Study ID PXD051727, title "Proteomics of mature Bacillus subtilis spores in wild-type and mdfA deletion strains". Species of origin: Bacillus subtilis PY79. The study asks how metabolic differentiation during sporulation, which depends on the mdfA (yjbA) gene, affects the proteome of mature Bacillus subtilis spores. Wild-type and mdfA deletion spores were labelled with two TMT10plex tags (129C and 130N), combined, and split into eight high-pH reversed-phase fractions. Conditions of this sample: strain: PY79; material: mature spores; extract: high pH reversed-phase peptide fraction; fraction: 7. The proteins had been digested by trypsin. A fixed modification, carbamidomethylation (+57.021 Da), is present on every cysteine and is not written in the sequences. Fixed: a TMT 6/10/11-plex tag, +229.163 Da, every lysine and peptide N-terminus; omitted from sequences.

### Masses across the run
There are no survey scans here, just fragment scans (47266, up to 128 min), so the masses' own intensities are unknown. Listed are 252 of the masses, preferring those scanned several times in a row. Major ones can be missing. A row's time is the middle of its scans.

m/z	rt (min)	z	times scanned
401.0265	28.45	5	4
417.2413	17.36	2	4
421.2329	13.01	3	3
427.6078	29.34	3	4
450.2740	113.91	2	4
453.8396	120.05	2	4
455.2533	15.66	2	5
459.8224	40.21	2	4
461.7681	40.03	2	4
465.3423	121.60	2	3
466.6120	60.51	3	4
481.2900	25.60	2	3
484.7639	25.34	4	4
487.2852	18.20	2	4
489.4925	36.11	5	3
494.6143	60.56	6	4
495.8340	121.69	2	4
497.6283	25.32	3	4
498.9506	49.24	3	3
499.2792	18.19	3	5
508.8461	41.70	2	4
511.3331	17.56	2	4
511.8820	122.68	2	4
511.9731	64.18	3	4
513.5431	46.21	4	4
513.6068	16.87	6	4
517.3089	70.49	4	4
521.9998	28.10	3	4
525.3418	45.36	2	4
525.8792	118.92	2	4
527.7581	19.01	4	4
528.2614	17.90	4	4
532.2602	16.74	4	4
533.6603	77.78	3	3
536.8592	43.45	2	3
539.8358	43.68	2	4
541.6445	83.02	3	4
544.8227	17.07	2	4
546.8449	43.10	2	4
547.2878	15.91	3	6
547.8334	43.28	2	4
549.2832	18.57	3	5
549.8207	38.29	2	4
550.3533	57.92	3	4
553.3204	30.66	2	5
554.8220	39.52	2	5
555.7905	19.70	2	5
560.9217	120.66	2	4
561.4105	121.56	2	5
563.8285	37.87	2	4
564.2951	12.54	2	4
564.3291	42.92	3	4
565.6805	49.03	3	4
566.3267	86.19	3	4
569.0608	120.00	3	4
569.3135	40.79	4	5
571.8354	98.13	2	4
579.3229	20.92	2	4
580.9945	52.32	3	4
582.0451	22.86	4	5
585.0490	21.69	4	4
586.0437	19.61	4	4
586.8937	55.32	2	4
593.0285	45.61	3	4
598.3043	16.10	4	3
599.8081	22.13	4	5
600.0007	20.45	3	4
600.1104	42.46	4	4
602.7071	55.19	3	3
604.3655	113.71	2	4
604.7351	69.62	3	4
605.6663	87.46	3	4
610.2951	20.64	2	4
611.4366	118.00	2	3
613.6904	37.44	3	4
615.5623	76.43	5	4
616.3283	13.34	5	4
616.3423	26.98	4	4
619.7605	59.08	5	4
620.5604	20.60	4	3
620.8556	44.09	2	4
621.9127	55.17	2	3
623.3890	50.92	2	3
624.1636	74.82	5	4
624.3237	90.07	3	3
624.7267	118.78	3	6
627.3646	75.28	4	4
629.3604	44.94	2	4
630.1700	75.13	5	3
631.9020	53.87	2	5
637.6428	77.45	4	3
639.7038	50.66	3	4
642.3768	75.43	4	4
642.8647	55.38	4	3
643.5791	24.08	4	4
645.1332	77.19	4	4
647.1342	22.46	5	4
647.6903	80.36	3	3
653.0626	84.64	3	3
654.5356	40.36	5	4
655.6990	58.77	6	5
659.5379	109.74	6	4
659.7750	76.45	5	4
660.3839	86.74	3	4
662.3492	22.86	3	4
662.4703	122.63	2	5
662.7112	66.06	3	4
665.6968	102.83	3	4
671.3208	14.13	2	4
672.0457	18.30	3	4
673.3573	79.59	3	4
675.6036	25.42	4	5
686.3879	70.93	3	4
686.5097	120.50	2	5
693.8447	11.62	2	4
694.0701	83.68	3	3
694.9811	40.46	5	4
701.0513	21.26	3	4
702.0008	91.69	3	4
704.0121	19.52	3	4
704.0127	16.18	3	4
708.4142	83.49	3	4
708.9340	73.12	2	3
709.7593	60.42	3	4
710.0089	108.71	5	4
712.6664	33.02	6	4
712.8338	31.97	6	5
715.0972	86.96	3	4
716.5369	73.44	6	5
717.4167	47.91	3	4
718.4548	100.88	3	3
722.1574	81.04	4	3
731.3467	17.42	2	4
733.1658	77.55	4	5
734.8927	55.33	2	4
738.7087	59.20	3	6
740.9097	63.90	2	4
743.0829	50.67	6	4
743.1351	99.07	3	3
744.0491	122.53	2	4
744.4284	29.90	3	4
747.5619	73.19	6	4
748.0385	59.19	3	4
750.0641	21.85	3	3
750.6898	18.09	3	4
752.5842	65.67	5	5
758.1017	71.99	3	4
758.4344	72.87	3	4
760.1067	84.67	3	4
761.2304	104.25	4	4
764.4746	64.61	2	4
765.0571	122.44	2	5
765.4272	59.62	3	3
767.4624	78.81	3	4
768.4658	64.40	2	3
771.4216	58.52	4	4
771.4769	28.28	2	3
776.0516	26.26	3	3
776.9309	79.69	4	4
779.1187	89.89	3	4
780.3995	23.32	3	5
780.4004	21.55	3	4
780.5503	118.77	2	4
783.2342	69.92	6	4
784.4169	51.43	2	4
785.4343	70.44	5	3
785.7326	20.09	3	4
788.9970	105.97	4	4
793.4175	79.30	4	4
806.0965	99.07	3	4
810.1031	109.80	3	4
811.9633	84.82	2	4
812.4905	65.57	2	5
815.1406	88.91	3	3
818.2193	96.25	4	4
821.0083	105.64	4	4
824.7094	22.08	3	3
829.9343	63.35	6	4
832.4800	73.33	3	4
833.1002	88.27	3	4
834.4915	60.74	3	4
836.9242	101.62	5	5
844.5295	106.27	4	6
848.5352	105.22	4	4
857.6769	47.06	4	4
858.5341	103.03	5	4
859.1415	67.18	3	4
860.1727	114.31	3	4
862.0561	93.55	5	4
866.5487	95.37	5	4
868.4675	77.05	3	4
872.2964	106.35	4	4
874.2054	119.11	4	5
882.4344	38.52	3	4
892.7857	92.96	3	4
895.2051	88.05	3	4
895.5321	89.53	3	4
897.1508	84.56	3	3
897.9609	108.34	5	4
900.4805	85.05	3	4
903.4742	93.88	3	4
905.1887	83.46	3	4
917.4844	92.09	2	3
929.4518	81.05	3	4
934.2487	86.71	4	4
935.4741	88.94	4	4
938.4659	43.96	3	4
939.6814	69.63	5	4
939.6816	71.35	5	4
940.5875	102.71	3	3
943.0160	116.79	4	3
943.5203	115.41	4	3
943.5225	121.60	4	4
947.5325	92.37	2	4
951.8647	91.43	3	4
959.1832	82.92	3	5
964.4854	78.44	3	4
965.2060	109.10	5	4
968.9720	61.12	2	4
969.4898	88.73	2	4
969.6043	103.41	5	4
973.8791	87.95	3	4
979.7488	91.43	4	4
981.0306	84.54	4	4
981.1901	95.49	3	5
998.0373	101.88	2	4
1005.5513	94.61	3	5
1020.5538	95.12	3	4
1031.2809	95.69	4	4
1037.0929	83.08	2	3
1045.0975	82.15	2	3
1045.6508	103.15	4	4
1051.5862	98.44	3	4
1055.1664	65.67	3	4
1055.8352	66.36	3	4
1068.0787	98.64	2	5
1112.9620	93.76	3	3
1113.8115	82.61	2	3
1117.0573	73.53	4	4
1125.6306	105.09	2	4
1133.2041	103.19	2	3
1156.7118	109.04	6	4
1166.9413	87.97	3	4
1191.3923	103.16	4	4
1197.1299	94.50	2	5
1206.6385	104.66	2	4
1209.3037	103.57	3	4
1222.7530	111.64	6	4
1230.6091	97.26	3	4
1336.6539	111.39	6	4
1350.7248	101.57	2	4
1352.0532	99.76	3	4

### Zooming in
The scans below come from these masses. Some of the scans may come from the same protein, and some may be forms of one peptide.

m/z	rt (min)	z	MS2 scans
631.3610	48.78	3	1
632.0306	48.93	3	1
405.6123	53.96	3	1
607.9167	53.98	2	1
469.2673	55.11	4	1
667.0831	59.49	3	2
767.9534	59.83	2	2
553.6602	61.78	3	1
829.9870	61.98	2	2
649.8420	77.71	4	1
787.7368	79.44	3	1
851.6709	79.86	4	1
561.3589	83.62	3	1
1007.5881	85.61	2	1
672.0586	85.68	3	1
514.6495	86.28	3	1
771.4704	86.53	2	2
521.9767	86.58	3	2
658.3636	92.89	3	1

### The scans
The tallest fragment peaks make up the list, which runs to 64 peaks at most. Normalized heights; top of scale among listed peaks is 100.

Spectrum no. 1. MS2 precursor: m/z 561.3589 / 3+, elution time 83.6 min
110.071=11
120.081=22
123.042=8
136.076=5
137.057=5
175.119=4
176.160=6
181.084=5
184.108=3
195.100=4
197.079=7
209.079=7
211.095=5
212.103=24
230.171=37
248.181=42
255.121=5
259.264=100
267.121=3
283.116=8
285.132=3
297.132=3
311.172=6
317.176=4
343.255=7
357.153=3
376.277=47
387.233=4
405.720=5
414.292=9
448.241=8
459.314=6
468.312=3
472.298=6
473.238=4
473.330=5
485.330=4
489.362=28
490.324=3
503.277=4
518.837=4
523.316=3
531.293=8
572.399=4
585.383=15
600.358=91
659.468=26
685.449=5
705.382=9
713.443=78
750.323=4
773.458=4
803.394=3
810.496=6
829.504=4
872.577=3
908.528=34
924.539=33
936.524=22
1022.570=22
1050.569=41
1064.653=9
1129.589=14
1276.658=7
Top candidate: LAADIPNVVAIK
Match probability: 0.99
Also possible: none close
Peak labels:
m/z 230.17: intact tag
m/z 311.17: int(PNV)
m/z 343.26: b1
m/z 376.28: y1
m/z 414.29: b2
m/z 485.33: b3
m/z 489.36: y2
m/z 600.36: b4
m/z 659.47: y4
m/z 685.45: a5
m/z 713.44: b5
m/z 810.50: b6
m/z 872.58: y6
m/z 924.54: b7

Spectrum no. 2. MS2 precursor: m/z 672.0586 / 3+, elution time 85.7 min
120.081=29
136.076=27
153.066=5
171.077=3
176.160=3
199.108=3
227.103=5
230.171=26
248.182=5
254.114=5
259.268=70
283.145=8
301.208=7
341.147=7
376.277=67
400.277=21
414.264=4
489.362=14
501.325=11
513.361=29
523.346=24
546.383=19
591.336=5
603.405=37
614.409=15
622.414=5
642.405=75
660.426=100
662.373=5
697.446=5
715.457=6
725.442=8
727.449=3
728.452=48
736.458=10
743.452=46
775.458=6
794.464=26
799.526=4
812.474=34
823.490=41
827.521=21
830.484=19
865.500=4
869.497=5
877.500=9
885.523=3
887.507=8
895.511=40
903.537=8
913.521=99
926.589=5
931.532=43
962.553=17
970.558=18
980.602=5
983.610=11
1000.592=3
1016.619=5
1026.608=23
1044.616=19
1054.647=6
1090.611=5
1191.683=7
Top candidate: AVLETSTLFYGGGIK
Match probability: 0.99
Also possible: none close
Peak labels:
m/z 120.08: imm F
m/z 136.08: imm Y
m/z 230.17: intact tag
m/z 301.21: b1
m/z 376.28: y1
m/z 400.28: b2
m/z 489.36: y2
m/z 513.36: b3
m/z 546.38: y3
m/z 603.41: y4
m/z 614.41: a4
m/z 642.41: b4
m/z 660.43: y5
m/z 715.46: a5
m/z 725.44: b5-H2O
m/z 743.45: b5
m/z 812.47: b6-H2O
m/z 823.49: y6
m/z 830.48: b6
m/z 903.54: a7
m/z 913.52: b7-H2O
m/z 931.53: b7
m/z 970.56: y7
m/z 1016.62: a8
m/z 1026.61: b8-H2O
m/z 1044.62: b8
m/z 1191.68: b9

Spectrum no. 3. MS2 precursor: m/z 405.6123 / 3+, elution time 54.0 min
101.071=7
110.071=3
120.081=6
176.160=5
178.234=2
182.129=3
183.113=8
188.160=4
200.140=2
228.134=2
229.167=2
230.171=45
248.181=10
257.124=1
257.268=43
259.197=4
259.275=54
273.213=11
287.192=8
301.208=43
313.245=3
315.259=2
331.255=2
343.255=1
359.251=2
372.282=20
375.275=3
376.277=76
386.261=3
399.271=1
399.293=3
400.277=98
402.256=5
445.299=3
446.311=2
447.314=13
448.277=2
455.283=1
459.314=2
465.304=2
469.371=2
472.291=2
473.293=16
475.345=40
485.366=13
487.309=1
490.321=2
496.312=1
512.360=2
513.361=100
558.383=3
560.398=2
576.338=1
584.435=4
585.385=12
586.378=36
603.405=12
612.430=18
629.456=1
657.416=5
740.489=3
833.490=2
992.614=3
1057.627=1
Top candidate: AVLVQVK
Match probability: 0.99
Also possible: none close
Peak labels:
m/z 101.07: imm Q
m/z 200.14: int(VQ-CO)
m/z 228.13: int(VQ)
m/z 230.17: intact tag
m/z 273.21: a1
m/z 301.21: b1
m/z 359.25: y1-NH3
m/z 372.28: a2
m/z 376.28: y1
m/z 400.28: b2
m/z 475.35: y2
m/z 485.37: a3
m/z 513.36: b3
m/z 584.44: a4
m/z 586.38: y3-NH3
m/z 603.41: y3
m/z 612.43: b4
m/z 740.49: b5

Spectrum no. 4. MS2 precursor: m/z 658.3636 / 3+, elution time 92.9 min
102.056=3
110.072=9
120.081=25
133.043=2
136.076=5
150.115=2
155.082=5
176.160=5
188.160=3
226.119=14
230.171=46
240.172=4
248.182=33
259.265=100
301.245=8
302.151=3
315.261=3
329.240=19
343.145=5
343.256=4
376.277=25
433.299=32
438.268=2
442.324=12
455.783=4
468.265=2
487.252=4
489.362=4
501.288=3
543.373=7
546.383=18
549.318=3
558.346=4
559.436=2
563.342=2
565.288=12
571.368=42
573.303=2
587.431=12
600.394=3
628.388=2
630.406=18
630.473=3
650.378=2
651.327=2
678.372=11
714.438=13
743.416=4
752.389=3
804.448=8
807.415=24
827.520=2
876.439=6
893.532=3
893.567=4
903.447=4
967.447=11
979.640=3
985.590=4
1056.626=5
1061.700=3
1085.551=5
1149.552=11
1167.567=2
Top candidate: STM[Oxidation]IECISFLLGK
Match probability: 0.99
Also possible: none close
Peak labels:
m/z 102.06: imm E
m/z 120.08: imm F
m/z 133.04: imm C(cam)
m/z 230.17: intact tag
m/z 376.28: y1
m/z 433.30: y2
m/z 501.29: b3-CH4SO
m/z 546.38: y3
m/z 565.29: b3
m/z 650.38: a4
m/z 678.37: b4
m/z 743.42: b5-CH4SO
m/z 807.42: b5
m/z 893.57: y6
m/z 903.45: b6-CH4SO
m/z 967.45: b6
m/z 1149.55: b8-H2O
m/z 1167.57: b8

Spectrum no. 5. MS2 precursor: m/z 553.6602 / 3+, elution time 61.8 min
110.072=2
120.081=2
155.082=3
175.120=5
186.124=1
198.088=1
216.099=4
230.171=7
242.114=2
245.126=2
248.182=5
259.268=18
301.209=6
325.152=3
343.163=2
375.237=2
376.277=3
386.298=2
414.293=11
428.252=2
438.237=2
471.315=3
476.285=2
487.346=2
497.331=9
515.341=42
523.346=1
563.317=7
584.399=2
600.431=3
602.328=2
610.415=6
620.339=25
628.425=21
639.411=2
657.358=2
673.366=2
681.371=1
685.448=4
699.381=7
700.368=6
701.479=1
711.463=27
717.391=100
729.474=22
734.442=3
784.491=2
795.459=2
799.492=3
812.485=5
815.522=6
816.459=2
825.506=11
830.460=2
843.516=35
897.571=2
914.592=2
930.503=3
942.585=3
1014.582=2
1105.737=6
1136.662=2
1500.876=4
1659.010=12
Top candidate: ALTITNVPGSTLSR
Match probability: 0.99
Also possible: none close
Peak labels:
m/z 155.08: int(PG)
m/z 175.12: y1
m/z 198.09: int(TN-H2O)
m/z 216.10: int(TN)
m/z 230.17: intact tag
m/z 242.11: int(PGS)
m/z 245.13: y2-NH3
m/z 301.21: b1
m/z 343.16: int(PGST)
m/z 375.24: y3
m/z 386.30: a2
m/z 414.29: b2
m/z 428.25: int(ITNV)
m/z 476.29: y4
m/z 487.35: a3
m/z 497.33: b3-H2O
m/z 515.34: b3
m/z 563.32: y5
m/z 600.43: a4
m/z 602.33: y6-H2O
m/z 610.42: b4-H2O
m/z 620.34: y6
m/z 628.43: b4
m/z 699.38: y7-H2O
m/z 700.37: y7-NH3
m/z 701.48: a5
m/z 711.46: b5-H2O
m/z 717.39: y7
m/z 729.47: b5
m/z 815.52: a6
m/z 816.46: y8
m/z 825.51: b6-H2O
m/z 843.52: b6
m/z 914.59: a7
m/z 930.50: y9
m/z 942.59: b7

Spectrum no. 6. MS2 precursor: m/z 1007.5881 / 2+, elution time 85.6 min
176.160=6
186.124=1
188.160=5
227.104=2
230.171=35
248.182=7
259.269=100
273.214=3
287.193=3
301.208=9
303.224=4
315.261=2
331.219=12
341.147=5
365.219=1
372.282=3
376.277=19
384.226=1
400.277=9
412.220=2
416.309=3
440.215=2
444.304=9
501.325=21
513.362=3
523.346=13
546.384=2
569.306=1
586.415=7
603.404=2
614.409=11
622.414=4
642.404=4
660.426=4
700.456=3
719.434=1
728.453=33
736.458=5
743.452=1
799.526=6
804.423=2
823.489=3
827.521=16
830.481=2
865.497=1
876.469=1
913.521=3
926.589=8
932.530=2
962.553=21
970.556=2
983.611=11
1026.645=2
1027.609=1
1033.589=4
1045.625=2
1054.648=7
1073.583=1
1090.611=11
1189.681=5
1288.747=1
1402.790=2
The same neutral mass as scan 2, in a different charge state and at about the same time. The peaks in common include scan 2's b5, b6, y1, y3, y4, y5, y6 and y7.
Top candidate: AVLETSTLFYGGGIK
Match probability: 0.90
Also possible: none close
Peak labels:
m/z 230.17: intact tag
m/z 273.21: a1
m/z 301.21: b1
m/z 372.28: a2
m/z 376.28: y1
m/z 400.28: b2
m/z 513.36: b3
m/z 546.38: y3
m/z 603.40: y4
m/z 614.41: a4
m/z 642.40: b4
m/z 660.43: y5
m/z 743.45: b5
m/z 823.49: y6
m/z 830.48: b6
m/z 913.52: b7-H2O
m/z 970.56: y7

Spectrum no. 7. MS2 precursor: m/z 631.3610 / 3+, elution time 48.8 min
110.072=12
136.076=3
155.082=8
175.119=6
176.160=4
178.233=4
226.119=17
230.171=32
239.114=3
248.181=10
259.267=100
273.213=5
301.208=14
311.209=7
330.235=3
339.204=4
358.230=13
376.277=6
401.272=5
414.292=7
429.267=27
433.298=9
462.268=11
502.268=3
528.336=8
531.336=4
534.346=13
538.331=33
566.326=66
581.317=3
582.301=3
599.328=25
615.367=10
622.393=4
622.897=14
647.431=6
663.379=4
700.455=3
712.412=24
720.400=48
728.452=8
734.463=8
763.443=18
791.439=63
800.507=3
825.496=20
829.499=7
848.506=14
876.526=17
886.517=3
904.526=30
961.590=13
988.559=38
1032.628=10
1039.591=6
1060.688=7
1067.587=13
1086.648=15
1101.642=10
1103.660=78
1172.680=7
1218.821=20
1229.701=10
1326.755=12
Top candidate: QAHPGAIYLLHTVSR
Match probability: 0.99
Also possible: none close
Peak labels:
m/z 110.07: imm H
m/z 136.08: imm Y
m/z 155.08: int(PG)
m/z 175.12: y1
m/z 226.12: int(PGA)
m/z 230.17: intact tag
m/z 239.11: int(HT)
m/z 330.24: a1
m/z 339.20: int(PGAI)
m/z 358.23: b1
m/z 401.27: a2
m/z 429.27: b2
m/z 462.27: y4
m/z 502.27: int(PGAIY)
m/z 538.33: a3
m/z 566.33: b3
m/z 581.32: y5-H2O
m/z 582.30: y5-NH3
m/z 599.33: y5
m/z 663.38: b4
m/z 712.41: y6
m/z 720.40: b5
m/z 763.44: a6
m/z 791.44: b6
m/z 825.50: y7
m/z 876.53: a7
m/z 886.52: b7-H2O
m/z 904.53: b7
m/z 988.56: y8
m/z 1039.59: a8
m/z 1067.59: b8
m/z 1101.64: y9
m/z 1172.68: y10
m/z 1229.70: y11
m/z 1326.76: y12

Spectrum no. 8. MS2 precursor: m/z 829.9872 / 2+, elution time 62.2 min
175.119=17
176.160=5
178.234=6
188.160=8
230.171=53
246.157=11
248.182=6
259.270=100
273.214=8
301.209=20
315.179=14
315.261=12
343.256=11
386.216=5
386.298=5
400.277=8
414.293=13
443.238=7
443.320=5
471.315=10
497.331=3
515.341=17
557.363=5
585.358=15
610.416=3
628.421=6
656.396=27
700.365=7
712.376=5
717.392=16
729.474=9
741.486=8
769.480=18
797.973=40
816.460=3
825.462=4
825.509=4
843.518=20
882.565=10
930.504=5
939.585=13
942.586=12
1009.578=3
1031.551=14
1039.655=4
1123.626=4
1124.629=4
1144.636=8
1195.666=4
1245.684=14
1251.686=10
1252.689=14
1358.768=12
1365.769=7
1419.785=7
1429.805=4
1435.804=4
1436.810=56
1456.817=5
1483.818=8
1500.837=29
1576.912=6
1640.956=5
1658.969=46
Same neutral mass as scan 5, in a different charge state and at about the same time. Shared peaks include scan 5's b4, b5, b6, b7, y1, y7, y8 and y9.
Top candidate: ALTITNVPGSTLSR
Match probability: 0.99
Also possible: none close
Peak labels:
m/z 175.12: y1
m/z 230.17: intact tag
m/z 273.21: a1
m/z 301.21: b1
m/z 386.30: a2
m/z 414.29: b2
m/z 497.33: b3-H2O
m/z 515.34: b3
m/z 610.42: b4-H2O
m/z 628.42: b4
m/z 700.37: y7-NH3
m/z 717.39: y7
m/z 729.47: b5
m/z 816.46: y8
m/z 825.51: b6-H2O
m/z 843.52: b6
m/z 930.50: y9
m/z 942.59: b7
m/z 1031.55: y10
m/z 1144.64: y11
m/z 1245.68: y12
m/z 1358.77: y13
m/z 1658.97: prec

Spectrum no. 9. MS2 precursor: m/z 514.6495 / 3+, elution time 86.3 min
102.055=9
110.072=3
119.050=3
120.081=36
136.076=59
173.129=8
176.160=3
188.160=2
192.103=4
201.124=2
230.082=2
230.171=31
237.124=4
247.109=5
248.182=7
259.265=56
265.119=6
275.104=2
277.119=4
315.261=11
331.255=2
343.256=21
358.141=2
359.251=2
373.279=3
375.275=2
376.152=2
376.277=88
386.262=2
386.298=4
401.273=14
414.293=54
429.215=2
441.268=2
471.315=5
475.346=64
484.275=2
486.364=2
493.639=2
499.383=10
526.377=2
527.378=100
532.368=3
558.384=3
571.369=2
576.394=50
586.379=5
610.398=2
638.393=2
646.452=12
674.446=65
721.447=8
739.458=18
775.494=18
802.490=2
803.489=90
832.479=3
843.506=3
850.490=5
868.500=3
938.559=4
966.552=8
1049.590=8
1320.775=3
Top candidate: IALFEYTVK
Match probability: 0.99
Also possible: none close
Peak labels:
m/z 102.06: imm E
m/z 120.08: imm F
m/z 136.08: imm Y
m/z 173.13: int(TV-CO)
m/z 201.12: int(TV)
m/z 230.17: intact tag
m/z 237.12: int(YT-CO)
m/z 247.11: int(YT-H2O)
m/z 265.12: int(YT)
m/z 277.12: int(FE)
m/z 315.26: a1
m/z 343.26: b1
m/z 359.25: y1-NH3
m/z 376.28: y1
m/z 386.30: a2
m/z 414.29: b2
m/z 475.35: y2
m/z 499.38: a3
m/z 527.38: b3
m/z 558.38: y3-H2O
m/z 576.39: y3
m/z 646.45: a4
m/z 674.45: b4
m/z 721.45: y4-H2O
m/z 739.46: y4
m/z 775.49: a5
m/z 803.49: b5
m/z 850.49: y5-H2O
m/z 868.50: y5
m/z 938.56: a6
m/z 966.55: b6
m/z 1049.59: b7-H2O

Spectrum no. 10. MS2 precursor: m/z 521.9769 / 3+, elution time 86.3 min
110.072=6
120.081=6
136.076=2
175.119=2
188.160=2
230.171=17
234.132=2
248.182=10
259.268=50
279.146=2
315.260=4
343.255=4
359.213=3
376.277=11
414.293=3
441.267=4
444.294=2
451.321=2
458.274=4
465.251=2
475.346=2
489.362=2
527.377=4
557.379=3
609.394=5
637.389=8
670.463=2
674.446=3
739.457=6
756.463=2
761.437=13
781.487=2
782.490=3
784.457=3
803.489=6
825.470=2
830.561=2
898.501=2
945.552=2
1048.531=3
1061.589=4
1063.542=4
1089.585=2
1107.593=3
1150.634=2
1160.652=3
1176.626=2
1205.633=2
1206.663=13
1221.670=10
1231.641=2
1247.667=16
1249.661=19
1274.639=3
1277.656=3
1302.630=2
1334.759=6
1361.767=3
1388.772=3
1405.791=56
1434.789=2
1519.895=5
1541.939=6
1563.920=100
Top candidate: IALFEYTVK plus a sodium ion in place of a proton (+21.982 Da), site not determined
Match probability: 0.40
Also possible: none close
Peak labels:
m/z 120.08: imm F
m/z 136.08: imm Y
m/z 230.17: intact tag
m/z 315.26: a1
m/z 343.26: b1
m/z 376.28: y1
m/z 414.29: b2
m/z 475.35: y2
m/z 527.38: b3
m/z 674.45: b4
m/z 739.46: y4
m/z 825.47: b5
m/z 1061.59: a7
m/z 1089.59: b7
m/z 1150.63: y7
m/z 1221.67: y8
m/z 1563.92: prec

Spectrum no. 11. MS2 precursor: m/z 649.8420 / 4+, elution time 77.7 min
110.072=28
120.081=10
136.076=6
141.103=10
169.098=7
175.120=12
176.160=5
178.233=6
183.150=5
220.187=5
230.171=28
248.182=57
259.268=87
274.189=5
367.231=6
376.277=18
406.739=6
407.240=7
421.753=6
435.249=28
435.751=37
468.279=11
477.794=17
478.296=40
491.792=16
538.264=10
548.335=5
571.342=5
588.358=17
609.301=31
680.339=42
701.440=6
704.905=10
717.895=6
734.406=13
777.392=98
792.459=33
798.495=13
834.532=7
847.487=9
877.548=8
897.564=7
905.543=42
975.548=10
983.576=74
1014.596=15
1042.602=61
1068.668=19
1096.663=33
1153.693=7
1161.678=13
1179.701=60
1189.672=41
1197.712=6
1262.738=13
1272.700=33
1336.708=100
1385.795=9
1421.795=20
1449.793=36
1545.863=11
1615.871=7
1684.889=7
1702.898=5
Top candidate: HTPLNIHFM[Oxidation]LPSSVPAASFER
Match probability: 0.99
Also possible: none close
Peak labels:
m/z 110.07: imm H
m/z 120.08: imm F
m/z 141.10: int(PA-CO)
m/z 169.10: int(PA)
m/z 175.12: y1
m/z 230.17: intact tag
m/z 367.23: b1
m/z 468.28: b2
m/z 538.26: y4
m/z 609.30: y5
m/z 680.34: y6
m/z 777.39: y7
m/z 792.46: b5
m/z 877.55: a6
m/z 905.54: b6
m/z 1042.60: b7
m/z 1161.68: a8
m/z 1189.67: b8
m/z 1336.71: b9
m/z 1385.80: b10-CH4SO
m/z 1421.80: a10
m/z 1449.79: b10
m/z 1615.87: b12-H2O
m/z 1702.90: b13-H2O

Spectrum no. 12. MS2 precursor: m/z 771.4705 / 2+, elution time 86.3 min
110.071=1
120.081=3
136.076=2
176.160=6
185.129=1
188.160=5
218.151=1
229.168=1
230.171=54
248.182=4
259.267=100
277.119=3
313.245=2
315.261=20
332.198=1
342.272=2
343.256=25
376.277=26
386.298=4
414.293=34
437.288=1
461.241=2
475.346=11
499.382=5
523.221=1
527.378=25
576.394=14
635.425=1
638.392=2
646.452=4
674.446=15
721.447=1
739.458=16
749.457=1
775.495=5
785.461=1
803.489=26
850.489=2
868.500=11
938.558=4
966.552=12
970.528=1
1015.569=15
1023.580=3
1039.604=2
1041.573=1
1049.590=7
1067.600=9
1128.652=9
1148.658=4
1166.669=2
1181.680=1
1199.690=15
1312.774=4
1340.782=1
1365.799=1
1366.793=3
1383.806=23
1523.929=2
The same neutral mass as scan 9, in a different charge state and at about the same time. Shared peaks include scan 9's b4, b5, b6, y1, y2, y3, y4 and y5.
Top candidate: IALFEYTVK
Match probability: 0.99
Also possible: none close
Peak labels:
m/z 120.08: imm F
m/z 136.08: imm Y
m/z 185.13: int(AL)
m/z 230.17: intact tag
m/z 277.12: int(FE)
m/z 315.26: a1
m/z 332.20: int(ALF)
m/z 343.26: b1
m/z 376.28: y1
m/z 386.30: a2
m/z 414.29: b2
m/z 461.24: int(ALFE)
m/z 475.35: y2
m/z 499.38: a3
m/z 527.38: b3
m/z 576.39: y3
m/z 646.45: a4
m/z 674.45: b4
m/z 721.45: y4-H2O
m/z 739.46: y4
m/z 775.50: a5
m/z 803.49: b5
m/z 850.49: y5-H2O
m/z 868.50: y5
m/z 938.56: a6
m/z 966.55: b6
m/z 1015.57: y6
m/z 1039.60: a7
m/z 1049.59: b7-H2O
m/z 1067.60: b7
m/z 1128.65: y7
m/z 1148.66: b8-H2O
m/z 1166.67: b8
m/z 1181.68: y8-H2O
m/z 1199.69: y8

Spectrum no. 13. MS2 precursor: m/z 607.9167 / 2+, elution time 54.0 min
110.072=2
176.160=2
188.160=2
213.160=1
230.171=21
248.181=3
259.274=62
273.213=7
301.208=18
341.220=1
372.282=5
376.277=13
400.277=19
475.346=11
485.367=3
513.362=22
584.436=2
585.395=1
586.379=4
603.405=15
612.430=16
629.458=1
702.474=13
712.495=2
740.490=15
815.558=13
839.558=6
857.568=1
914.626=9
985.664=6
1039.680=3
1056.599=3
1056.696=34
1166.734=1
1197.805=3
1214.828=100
The same neutral mass as scan 3, in a different charge state and at about the same time. The peaks in common include scan 3's b1, b2, b3, b4, b5, y1, y2 and y3.
Top candidate: AVLVQVK
Match probability: 0.99
Also possible: none close
Peak labels:
m/z 213.16: int(VL)
m/z 230.17: intact tag
m/z 273.21: a1
m/z 301.21: b1
m/z 341.22: int(LVQ)
m/z 372.28: a2
m/z 376.28: y1
m/z 400.28: b2
m/z 475.35: y2
m/z 485.37: a3
m/z 513.36: b3
m/z 584.44: a4
m/z 585.40: y3-H2O
m/z 586.38: y3-NH3
m/z 603.41: y3
m/z 612.43: b4
m/z 702.47: y4
m/z 712.50: a5
m/z 740.49: b5
m/z 815.56: y5
m/z 839.56: b6
m/z 914.63: y6
m/z 1214.83: prec

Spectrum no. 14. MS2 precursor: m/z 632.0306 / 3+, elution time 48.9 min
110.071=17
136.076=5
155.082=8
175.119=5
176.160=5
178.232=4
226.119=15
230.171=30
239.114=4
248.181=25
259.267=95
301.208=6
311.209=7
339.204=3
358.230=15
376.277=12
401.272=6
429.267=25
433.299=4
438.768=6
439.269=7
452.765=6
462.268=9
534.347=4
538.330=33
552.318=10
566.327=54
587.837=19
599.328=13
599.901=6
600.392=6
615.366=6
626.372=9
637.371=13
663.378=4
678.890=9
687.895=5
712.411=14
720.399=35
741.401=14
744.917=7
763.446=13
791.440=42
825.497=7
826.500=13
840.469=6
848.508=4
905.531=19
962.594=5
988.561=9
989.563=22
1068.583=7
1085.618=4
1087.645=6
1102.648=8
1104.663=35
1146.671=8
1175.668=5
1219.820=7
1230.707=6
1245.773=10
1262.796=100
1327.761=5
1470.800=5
Top candidate: QAHPGAIYLLHTVSR isolated at M+2
Match probability: 0.99
Also possible: none close
Peak labels:
m/z 110.07: imm H
m/z 136.08: imm Y
m/z 175.12: y1
m/z 226.12: int(PGA)
m/z 230.17: intact tag
m/z 339.20: int(PGAI)
m/z 358.23: b1
m/z 401.27: a2
m/z 429.27: b2
m/z 452.77: b7++
m/z 462.27: y4
m/z 538.33: a3
m/z 566.33: b3
m/z 599.33: y5
m/z 663.38: b4
m/z 712.41: y6
m/z 720.40: b5
m/z 763.45: a6
m/z 791.44: b6
m/z 825.50: y7
m/z 826.50: y7 iso1
m/z 988.56: y8
m/z 989.56: y8 iso1

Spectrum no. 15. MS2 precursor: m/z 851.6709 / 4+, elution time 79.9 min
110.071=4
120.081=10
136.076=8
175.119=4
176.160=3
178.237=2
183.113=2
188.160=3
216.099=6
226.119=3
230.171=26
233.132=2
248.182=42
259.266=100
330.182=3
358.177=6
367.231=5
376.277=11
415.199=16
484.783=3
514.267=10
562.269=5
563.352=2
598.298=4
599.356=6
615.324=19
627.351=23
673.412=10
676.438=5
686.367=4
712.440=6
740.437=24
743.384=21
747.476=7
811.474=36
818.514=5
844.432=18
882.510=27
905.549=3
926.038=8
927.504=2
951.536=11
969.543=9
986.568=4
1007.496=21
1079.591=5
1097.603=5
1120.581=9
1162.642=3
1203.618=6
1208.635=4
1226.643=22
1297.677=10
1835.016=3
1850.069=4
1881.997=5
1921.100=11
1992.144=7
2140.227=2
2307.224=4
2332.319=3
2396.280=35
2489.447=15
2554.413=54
Top candidate: HM[Oxidation]LLAASQEAVSYGANTFM[Oxidation]IYTGAPQNTR
Match probability: 0.99
Also possible: none close
Peak labels:
m/z 110.07: imm H
m/z 120.08: imm F
m/z 136.08: imm Y
m/z 175.12: y1
m/z 216.10: int(SQ)
m/z 226.12: int(PQ)
m/z 230.17: intact tag
m/z 367.23: b1
m/z 514.27: b2
m/z 563.35: b3-CH4SO
m/z 598.30: y5-NH3
m/z 599.36: a3
m/z 615.32: y5
m/z 627.35: b3
m/z 676.44: b4-CH4SO
m/z 686.37: y6
m/z 712.44: a4
m/z 740.44: b4
m/z 743.38: y7
m/z 747.48: b5-CH4SO
m/z 811.47: b5
m/z 818.51: b6-CH4SO
m/z 844.43: y8
m/z 882.51: b6
m/z 905.55: b7-CH4SO
m/z 951.54: b7-H2O
m/z 969.54: b7
m/z 1007.50: y9
m/z 1079.59: b8-H2O
m/z 1097.60: b8
m/z 1120.58: y10
m/z 1162.64: b9-CH4SO
m/z 1203.62: y11-CH4SO
m/z 1208.64: b9-H2O
m/z 1226.64: b9
m/z 1297.68: b10

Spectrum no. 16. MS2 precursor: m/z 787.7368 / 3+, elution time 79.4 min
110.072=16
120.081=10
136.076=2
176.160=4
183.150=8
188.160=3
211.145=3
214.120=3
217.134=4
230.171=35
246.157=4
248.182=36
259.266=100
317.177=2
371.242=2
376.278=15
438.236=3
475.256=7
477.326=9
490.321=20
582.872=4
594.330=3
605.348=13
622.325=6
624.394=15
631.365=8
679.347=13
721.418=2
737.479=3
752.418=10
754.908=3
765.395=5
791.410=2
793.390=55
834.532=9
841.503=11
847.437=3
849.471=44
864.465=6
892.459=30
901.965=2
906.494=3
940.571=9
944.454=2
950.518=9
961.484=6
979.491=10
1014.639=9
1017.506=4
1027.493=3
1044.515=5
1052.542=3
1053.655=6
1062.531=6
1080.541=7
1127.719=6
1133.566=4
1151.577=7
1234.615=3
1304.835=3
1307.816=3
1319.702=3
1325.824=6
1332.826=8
Top candidate: MNFGNVSTAM[Oxidation]ITPFDNK
Match probability: 0.99
Also possible: none close
Peak labels:
m/z 120.08: imm F
m/z 214.12: int(NV)
m/z 230.17: intact tag
m/z 376.28: y1
m/z 475.26: b2
m/z 490.32: y2
m/z 594.33: a3
m/z 605.35: y3
m/z 622.33: b3
m/z 679.35: b4
m/z 752.42: y4
m/z 765.40: a5
m/z 793.39: b5
m/z 849.47: y5
m/z 864.47: a6
m/z 892.46: b6
m/z 950.52: y6
m/z 961.48: b7-H2O
m/z 979.49: b7
m/z 1052.54: a8
m/z 1062.53: b8-H2O
m/z 1080.54: b8
m/z 1133.57: b9-H2O
m/z 1151.58: b9
m/z 1234.62: b10-CH4SO

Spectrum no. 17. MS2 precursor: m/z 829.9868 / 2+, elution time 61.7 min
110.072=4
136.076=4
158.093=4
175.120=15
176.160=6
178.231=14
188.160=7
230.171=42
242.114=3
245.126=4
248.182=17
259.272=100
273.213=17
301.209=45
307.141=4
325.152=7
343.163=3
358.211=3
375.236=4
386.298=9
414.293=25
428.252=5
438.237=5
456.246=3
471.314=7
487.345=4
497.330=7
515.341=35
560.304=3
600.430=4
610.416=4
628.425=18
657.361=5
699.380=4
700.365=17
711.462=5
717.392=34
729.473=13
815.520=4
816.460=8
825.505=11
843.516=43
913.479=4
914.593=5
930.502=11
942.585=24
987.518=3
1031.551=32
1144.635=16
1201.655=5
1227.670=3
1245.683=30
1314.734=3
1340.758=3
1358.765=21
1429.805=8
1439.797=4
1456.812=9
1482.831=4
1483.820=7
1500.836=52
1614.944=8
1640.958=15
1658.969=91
The same neutral mass as scan 5, at another charge and at about the same time. Recurring here: scan 5's b5, b6, b7, y1, y3, y7, y8 and y9.
Top candidate: ALTITNVPGSTLSR
Match probability: 0.99
Also possible: none close
Peak labels:
m/z 158.09: y1-NH3
m/z 175.12: y1
m/z 230.17: intact tag
m/z 242.11: int(PGS)
m/z 245.13: y2-NH3
m/z 273.21: a1
m/z 301.21: b1
m/z 343.16: int(PGST)
m/z 358.21: y3-NH3
m/z 375.24: y3
m/z 386.30: a2
m/z 414.29: b2
m/z 428.25: int(ITNV)
m/z 456.25: int(PGSTL)
m/z 487.35: a3
m/z 497.33: b3-H2O
m/z 515.34: b3
m/z 600.43: a4
m/z 610.42: b4-H2O
m/z 628.43: b4
m/z 699.38: y7-H2O
m/z 700.37: y7-NH3
m/z 711.46: b5-H2O
m/z 717.39: y7
m/z 729.47: b5
m/z 815.52: a6
m/z 816.46: y8
m/z 825.51: b6-H2O
m/z 843.52: b6
m/z 913.48: y9-NH3
m/z 914.59: a7
m/z 930.50: y9
m/z 942.59: b7
m/z 1031.55: y10
m/z 1144.64: y11
m/z 1227.67: y12-H2O
m/z 1245.68: y12
m/z 1340.76: y13-H2O
m/z 1358.77: y13
m/z 1658.97: prec

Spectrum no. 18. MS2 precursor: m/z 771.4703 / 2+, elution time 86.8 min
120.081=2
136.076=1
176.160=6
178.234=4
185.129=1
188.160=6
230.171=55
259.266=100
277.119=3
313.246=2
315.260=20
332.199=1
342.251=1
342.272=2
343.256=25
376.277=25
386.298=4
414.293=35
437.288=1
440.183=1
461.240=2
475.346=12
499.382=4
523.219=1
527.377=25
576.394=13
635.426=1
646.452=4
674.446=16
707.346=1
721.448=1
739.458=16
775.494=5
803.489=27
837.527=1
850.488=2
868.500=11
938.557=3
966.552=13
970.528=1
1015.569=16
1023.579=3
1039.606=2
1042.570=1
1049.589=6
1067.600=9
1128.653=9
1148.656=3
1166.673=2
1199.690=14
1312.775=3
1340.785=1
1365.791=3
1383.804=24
The same precursor as scan 12. Shared peaks include that scan's y1, y2, y3, y4, y5, y6, y7 and y8.
Top candidate: IALFEYTVK
Match probability: 0.99
Also possible: none close
Peak labels:
m/z 120.08: imm F
m/z 136.08: imm Y
m/z 185.13: int(AL)
m/z 230.17: intact tag
m/z 277.12: int(FE)
m/z 315.26: a1
m/z 332.20: int(ALF)
m/z 343.26: b1
m/z 376.28: y1
m/z 386.30: a2
m/z 414.29: b2
m/z 440.18: int(FEY)
m/z 461.24: int(ALFE)
m/z 475.35: y2
m/z 499.38: a3
m/z 527.38: b3
m/z 576.39: y3
m/z 646.45: a4
m/z 674.45: b4
m/z 721.45: y4-H2O
m/z 739.46: y4
m/z 775.49: a5
m/z 803.49: b5
m/z 850.49: y5-H2O
m/z 868.50: y5
m/z 938.56: a6
m/z 966.55: b6
m/z 1015.57: y6
m/z 1039.61: a7
m/z 1049.59: b7-H2O
m/z 1067.60: b7
m/z 1128.65: y7
m/z 1148.66: b8-H2O
m/z 1166.67: b8
m/z 1199.69: y8

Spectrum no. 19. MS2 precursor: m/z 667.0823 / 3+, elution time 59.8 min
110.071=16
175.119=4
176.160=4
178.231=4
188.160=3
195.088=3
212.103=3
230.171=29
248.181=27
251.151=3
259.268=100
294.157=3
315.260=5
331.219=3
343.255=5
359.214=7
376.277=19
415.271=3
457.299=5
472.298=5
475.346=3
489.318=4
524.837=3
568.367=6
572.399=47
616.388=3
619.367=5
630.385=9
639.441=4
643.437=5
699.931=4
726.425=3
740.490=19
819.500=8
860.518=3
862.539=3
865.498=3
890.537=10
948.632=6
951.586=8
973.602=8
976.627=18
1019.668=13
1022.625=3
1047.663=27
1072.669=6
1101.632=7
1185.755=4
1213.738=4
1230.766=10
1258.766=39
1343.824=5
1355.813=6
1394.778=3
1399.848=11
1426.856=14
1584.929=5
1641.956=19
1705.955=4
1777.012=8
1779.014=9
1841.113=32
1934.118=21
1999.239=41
Top candidate: ELFKAPNPAPVK isolated at M+1
Match probability: 0.99
Also possible: none close
Peak labels:
m/z 230.17: intact tag
m/z 331.22: a1
m/z 359.21: b1
m/z 376.28: y1
m/z 472.30: b2
m/z 475.35: y2
m/z 572.40: y3
m/z 619.37: b3
m/z 643.44: y4
m/z 740.49: y5
m/z 948.63: a4
m/z 951.59: y7
m/z 976.63: b4
m/z 1019.67: a5
m/z 1022.63: y8
m/z 1047.66: b5
m/z 1230.77: a7
m/z 1258.77: b7
m/z 1355.81: b8
m/z 1426.86: b9

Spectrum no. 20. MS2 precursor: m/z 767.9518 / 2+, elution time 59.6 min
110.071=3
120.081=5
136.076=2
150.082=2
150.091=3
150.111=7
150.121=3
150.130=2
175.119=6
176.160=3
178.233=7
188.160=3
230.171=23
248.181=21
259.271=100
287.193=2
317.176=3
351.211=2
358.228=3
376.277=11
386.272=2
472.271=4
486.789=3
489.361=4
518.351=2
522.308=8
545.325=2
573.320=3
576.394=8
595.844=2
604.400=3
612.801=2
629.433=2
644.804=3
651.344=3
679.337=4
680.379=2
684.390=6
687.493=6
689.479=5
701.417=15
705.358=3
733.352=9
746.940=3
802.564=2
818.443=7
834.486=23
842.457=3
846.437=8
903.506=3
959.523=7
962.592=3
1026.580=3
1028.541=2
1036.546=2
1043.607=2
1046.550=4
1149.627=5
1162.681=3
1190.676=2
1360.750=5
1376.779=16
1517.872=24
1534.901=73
Top candidate: GANTCIISLK
Match probability: 0.90
Also possible: none close
Peak labels:
m/z 230.17: intact tag
m/z 287.19: b1
m/z 358.23: b2
m/z 376.28: y1
m/z 472.27: b3
m/z 489.36: y2
m/z 545.33: a4
m/z 573.32: b4
m/z 576.39: y3
m/z 689.48: y4
m/z 705.36: a5
m/z 733.35: b5
m/z 802.56: y5
m/z 818.44: a6
m/z 846.44: b6
m/z 959.52: b7
m/z 962.59: y6
m/z 1028.54: b8-H2O
m/z 1046.55: b8
m/z 1534.90: prec

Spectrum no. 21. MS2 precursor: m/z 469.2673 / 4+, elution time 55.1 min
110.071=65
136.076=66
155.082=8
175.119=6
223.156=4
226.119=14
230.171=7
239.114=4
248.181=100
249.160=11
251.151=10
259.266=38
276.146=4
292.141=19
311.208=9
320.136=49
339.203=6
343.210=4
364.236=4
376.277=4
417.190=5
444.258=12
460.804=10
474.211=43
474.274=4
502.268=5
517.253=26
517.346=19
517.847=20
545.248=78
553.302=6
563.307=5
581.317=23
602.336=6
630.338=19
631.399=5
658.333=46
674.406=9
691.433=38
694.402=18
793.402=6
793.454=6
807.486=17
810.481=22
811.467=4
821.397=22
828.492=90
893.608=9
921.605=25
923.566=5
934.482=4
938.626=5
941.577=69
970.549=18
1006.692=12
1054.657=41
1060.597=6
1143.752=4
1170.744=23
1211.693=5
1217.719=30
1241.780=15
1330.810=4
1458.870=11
Relative to scan 7, the neutral mass is about 18.02 Da lighter. The peaks in common include scan 7's y1. Moved by the same mass: that scan's y4 to 444.26, y5 to 581.32, y6 to 694.40, y7 to 807.49, y8 to 970.55.
Top candidate: QAHPGAIYLLHTVS[Dehydrated]R
Match probability: 0.60
Also possible: QAHPGAIYLLHT[Dehydrated]VSR (prob. 0.10)
Localization is not certain.
Peak labels under the best match:
m/z 110.07: imm H
m/z 136.08: imm Y
m/z 175.12: y1
m/z 230.17: intact tag
m/z 343.21: y3
m/z 444.26: y4
m/z 563.31: y5-H2O
m/z 581.32: y5
m/z 694.40: y6
m/z 807.49: y7
m/z 970.55: y8
m/z 1211.69: y11

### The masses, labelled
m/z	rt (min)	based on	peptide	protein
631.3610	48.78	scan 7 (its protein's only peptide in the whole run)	QAHPGAIYLLHTVSR	pdaA (rests on one peptide)
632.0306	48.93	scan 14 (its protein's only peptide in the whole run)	QAHPGAIYLLHTVSR isolated at M+2	pdaA (rests on one peptide)
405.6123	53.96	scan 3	AVLVQVK	glmS
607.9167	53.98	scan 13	AVLVQVK	glmS
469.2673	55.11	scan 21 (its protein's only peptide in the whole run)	QAHPGAIYLLHTVS[Dehydrated]R (uncertain)	pdaA, if the peptide is right (rests on one peptide)
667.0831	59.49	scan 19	ELFKAPNPAPVK isolated at M+1	dapA
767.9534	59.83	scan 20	GANTCIISLK	glmS
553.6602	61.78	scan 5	ALTITNVPGSTLSR	glmS
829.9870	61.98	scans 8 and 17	ALTITNVPGSTLSR	glmS
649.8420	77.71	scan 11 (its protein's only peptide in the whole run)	HTPLNIHFM[Oxidation]LPSSVPAASFER	adeC (rests on one peptide)
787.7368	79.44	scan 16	MNFGNVSTAM[Oxidation]ITPFDNK	dapA
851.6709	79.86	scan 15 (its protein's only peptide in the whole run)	HM[Oxidation]LLAASQEAVSYGANTFM[Oxidation]IYTGAPQNTR	nfo (rests on one peptide)
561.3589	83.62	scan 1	LAADIPNVVAIK	dapA
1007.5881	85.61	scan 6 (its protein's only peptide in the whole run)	AVLETSTLFYGGGIK	pcrB (rests on one peptide)
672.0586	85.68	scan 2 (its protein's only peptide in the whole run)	AVLETSTLFYGGGIK	pcrB (rests on one peptide)
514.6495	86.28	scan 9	IALFEYTVK	dapA
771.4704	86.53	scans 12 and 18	IALFEYTVK	dapA
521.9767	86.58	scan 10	IALFEYTVK with a sodium ion in place of a proton (+21.982 Da) (unlocalised) (only a guess)	dapA, if the peptide is right
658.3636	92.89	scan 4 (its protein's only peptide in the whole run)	STM[Oxidation]IECISFLLGK	yydD (rests on one peptide)

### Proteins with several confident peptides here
- Scans 1, 9, 12, 16, 18 and 19: 4 peptides of 4-hydroxy-tetrahydrodipicolinate synthase (dapA, Q04796). These scans cover residues 1-17, 58-66, 152-163 and 244-255 of its 290 residues. Scan 10 may belong here too.
- Scans 3, 5, 8, 13, 17 and 20: 3 peptides of Glutamine--fructose-6-phosphate aminotransferase [isomerizing] (glmS, P0CI73). These scans cover residues 355-361, 367-380 and 536-545 of its 600 residues.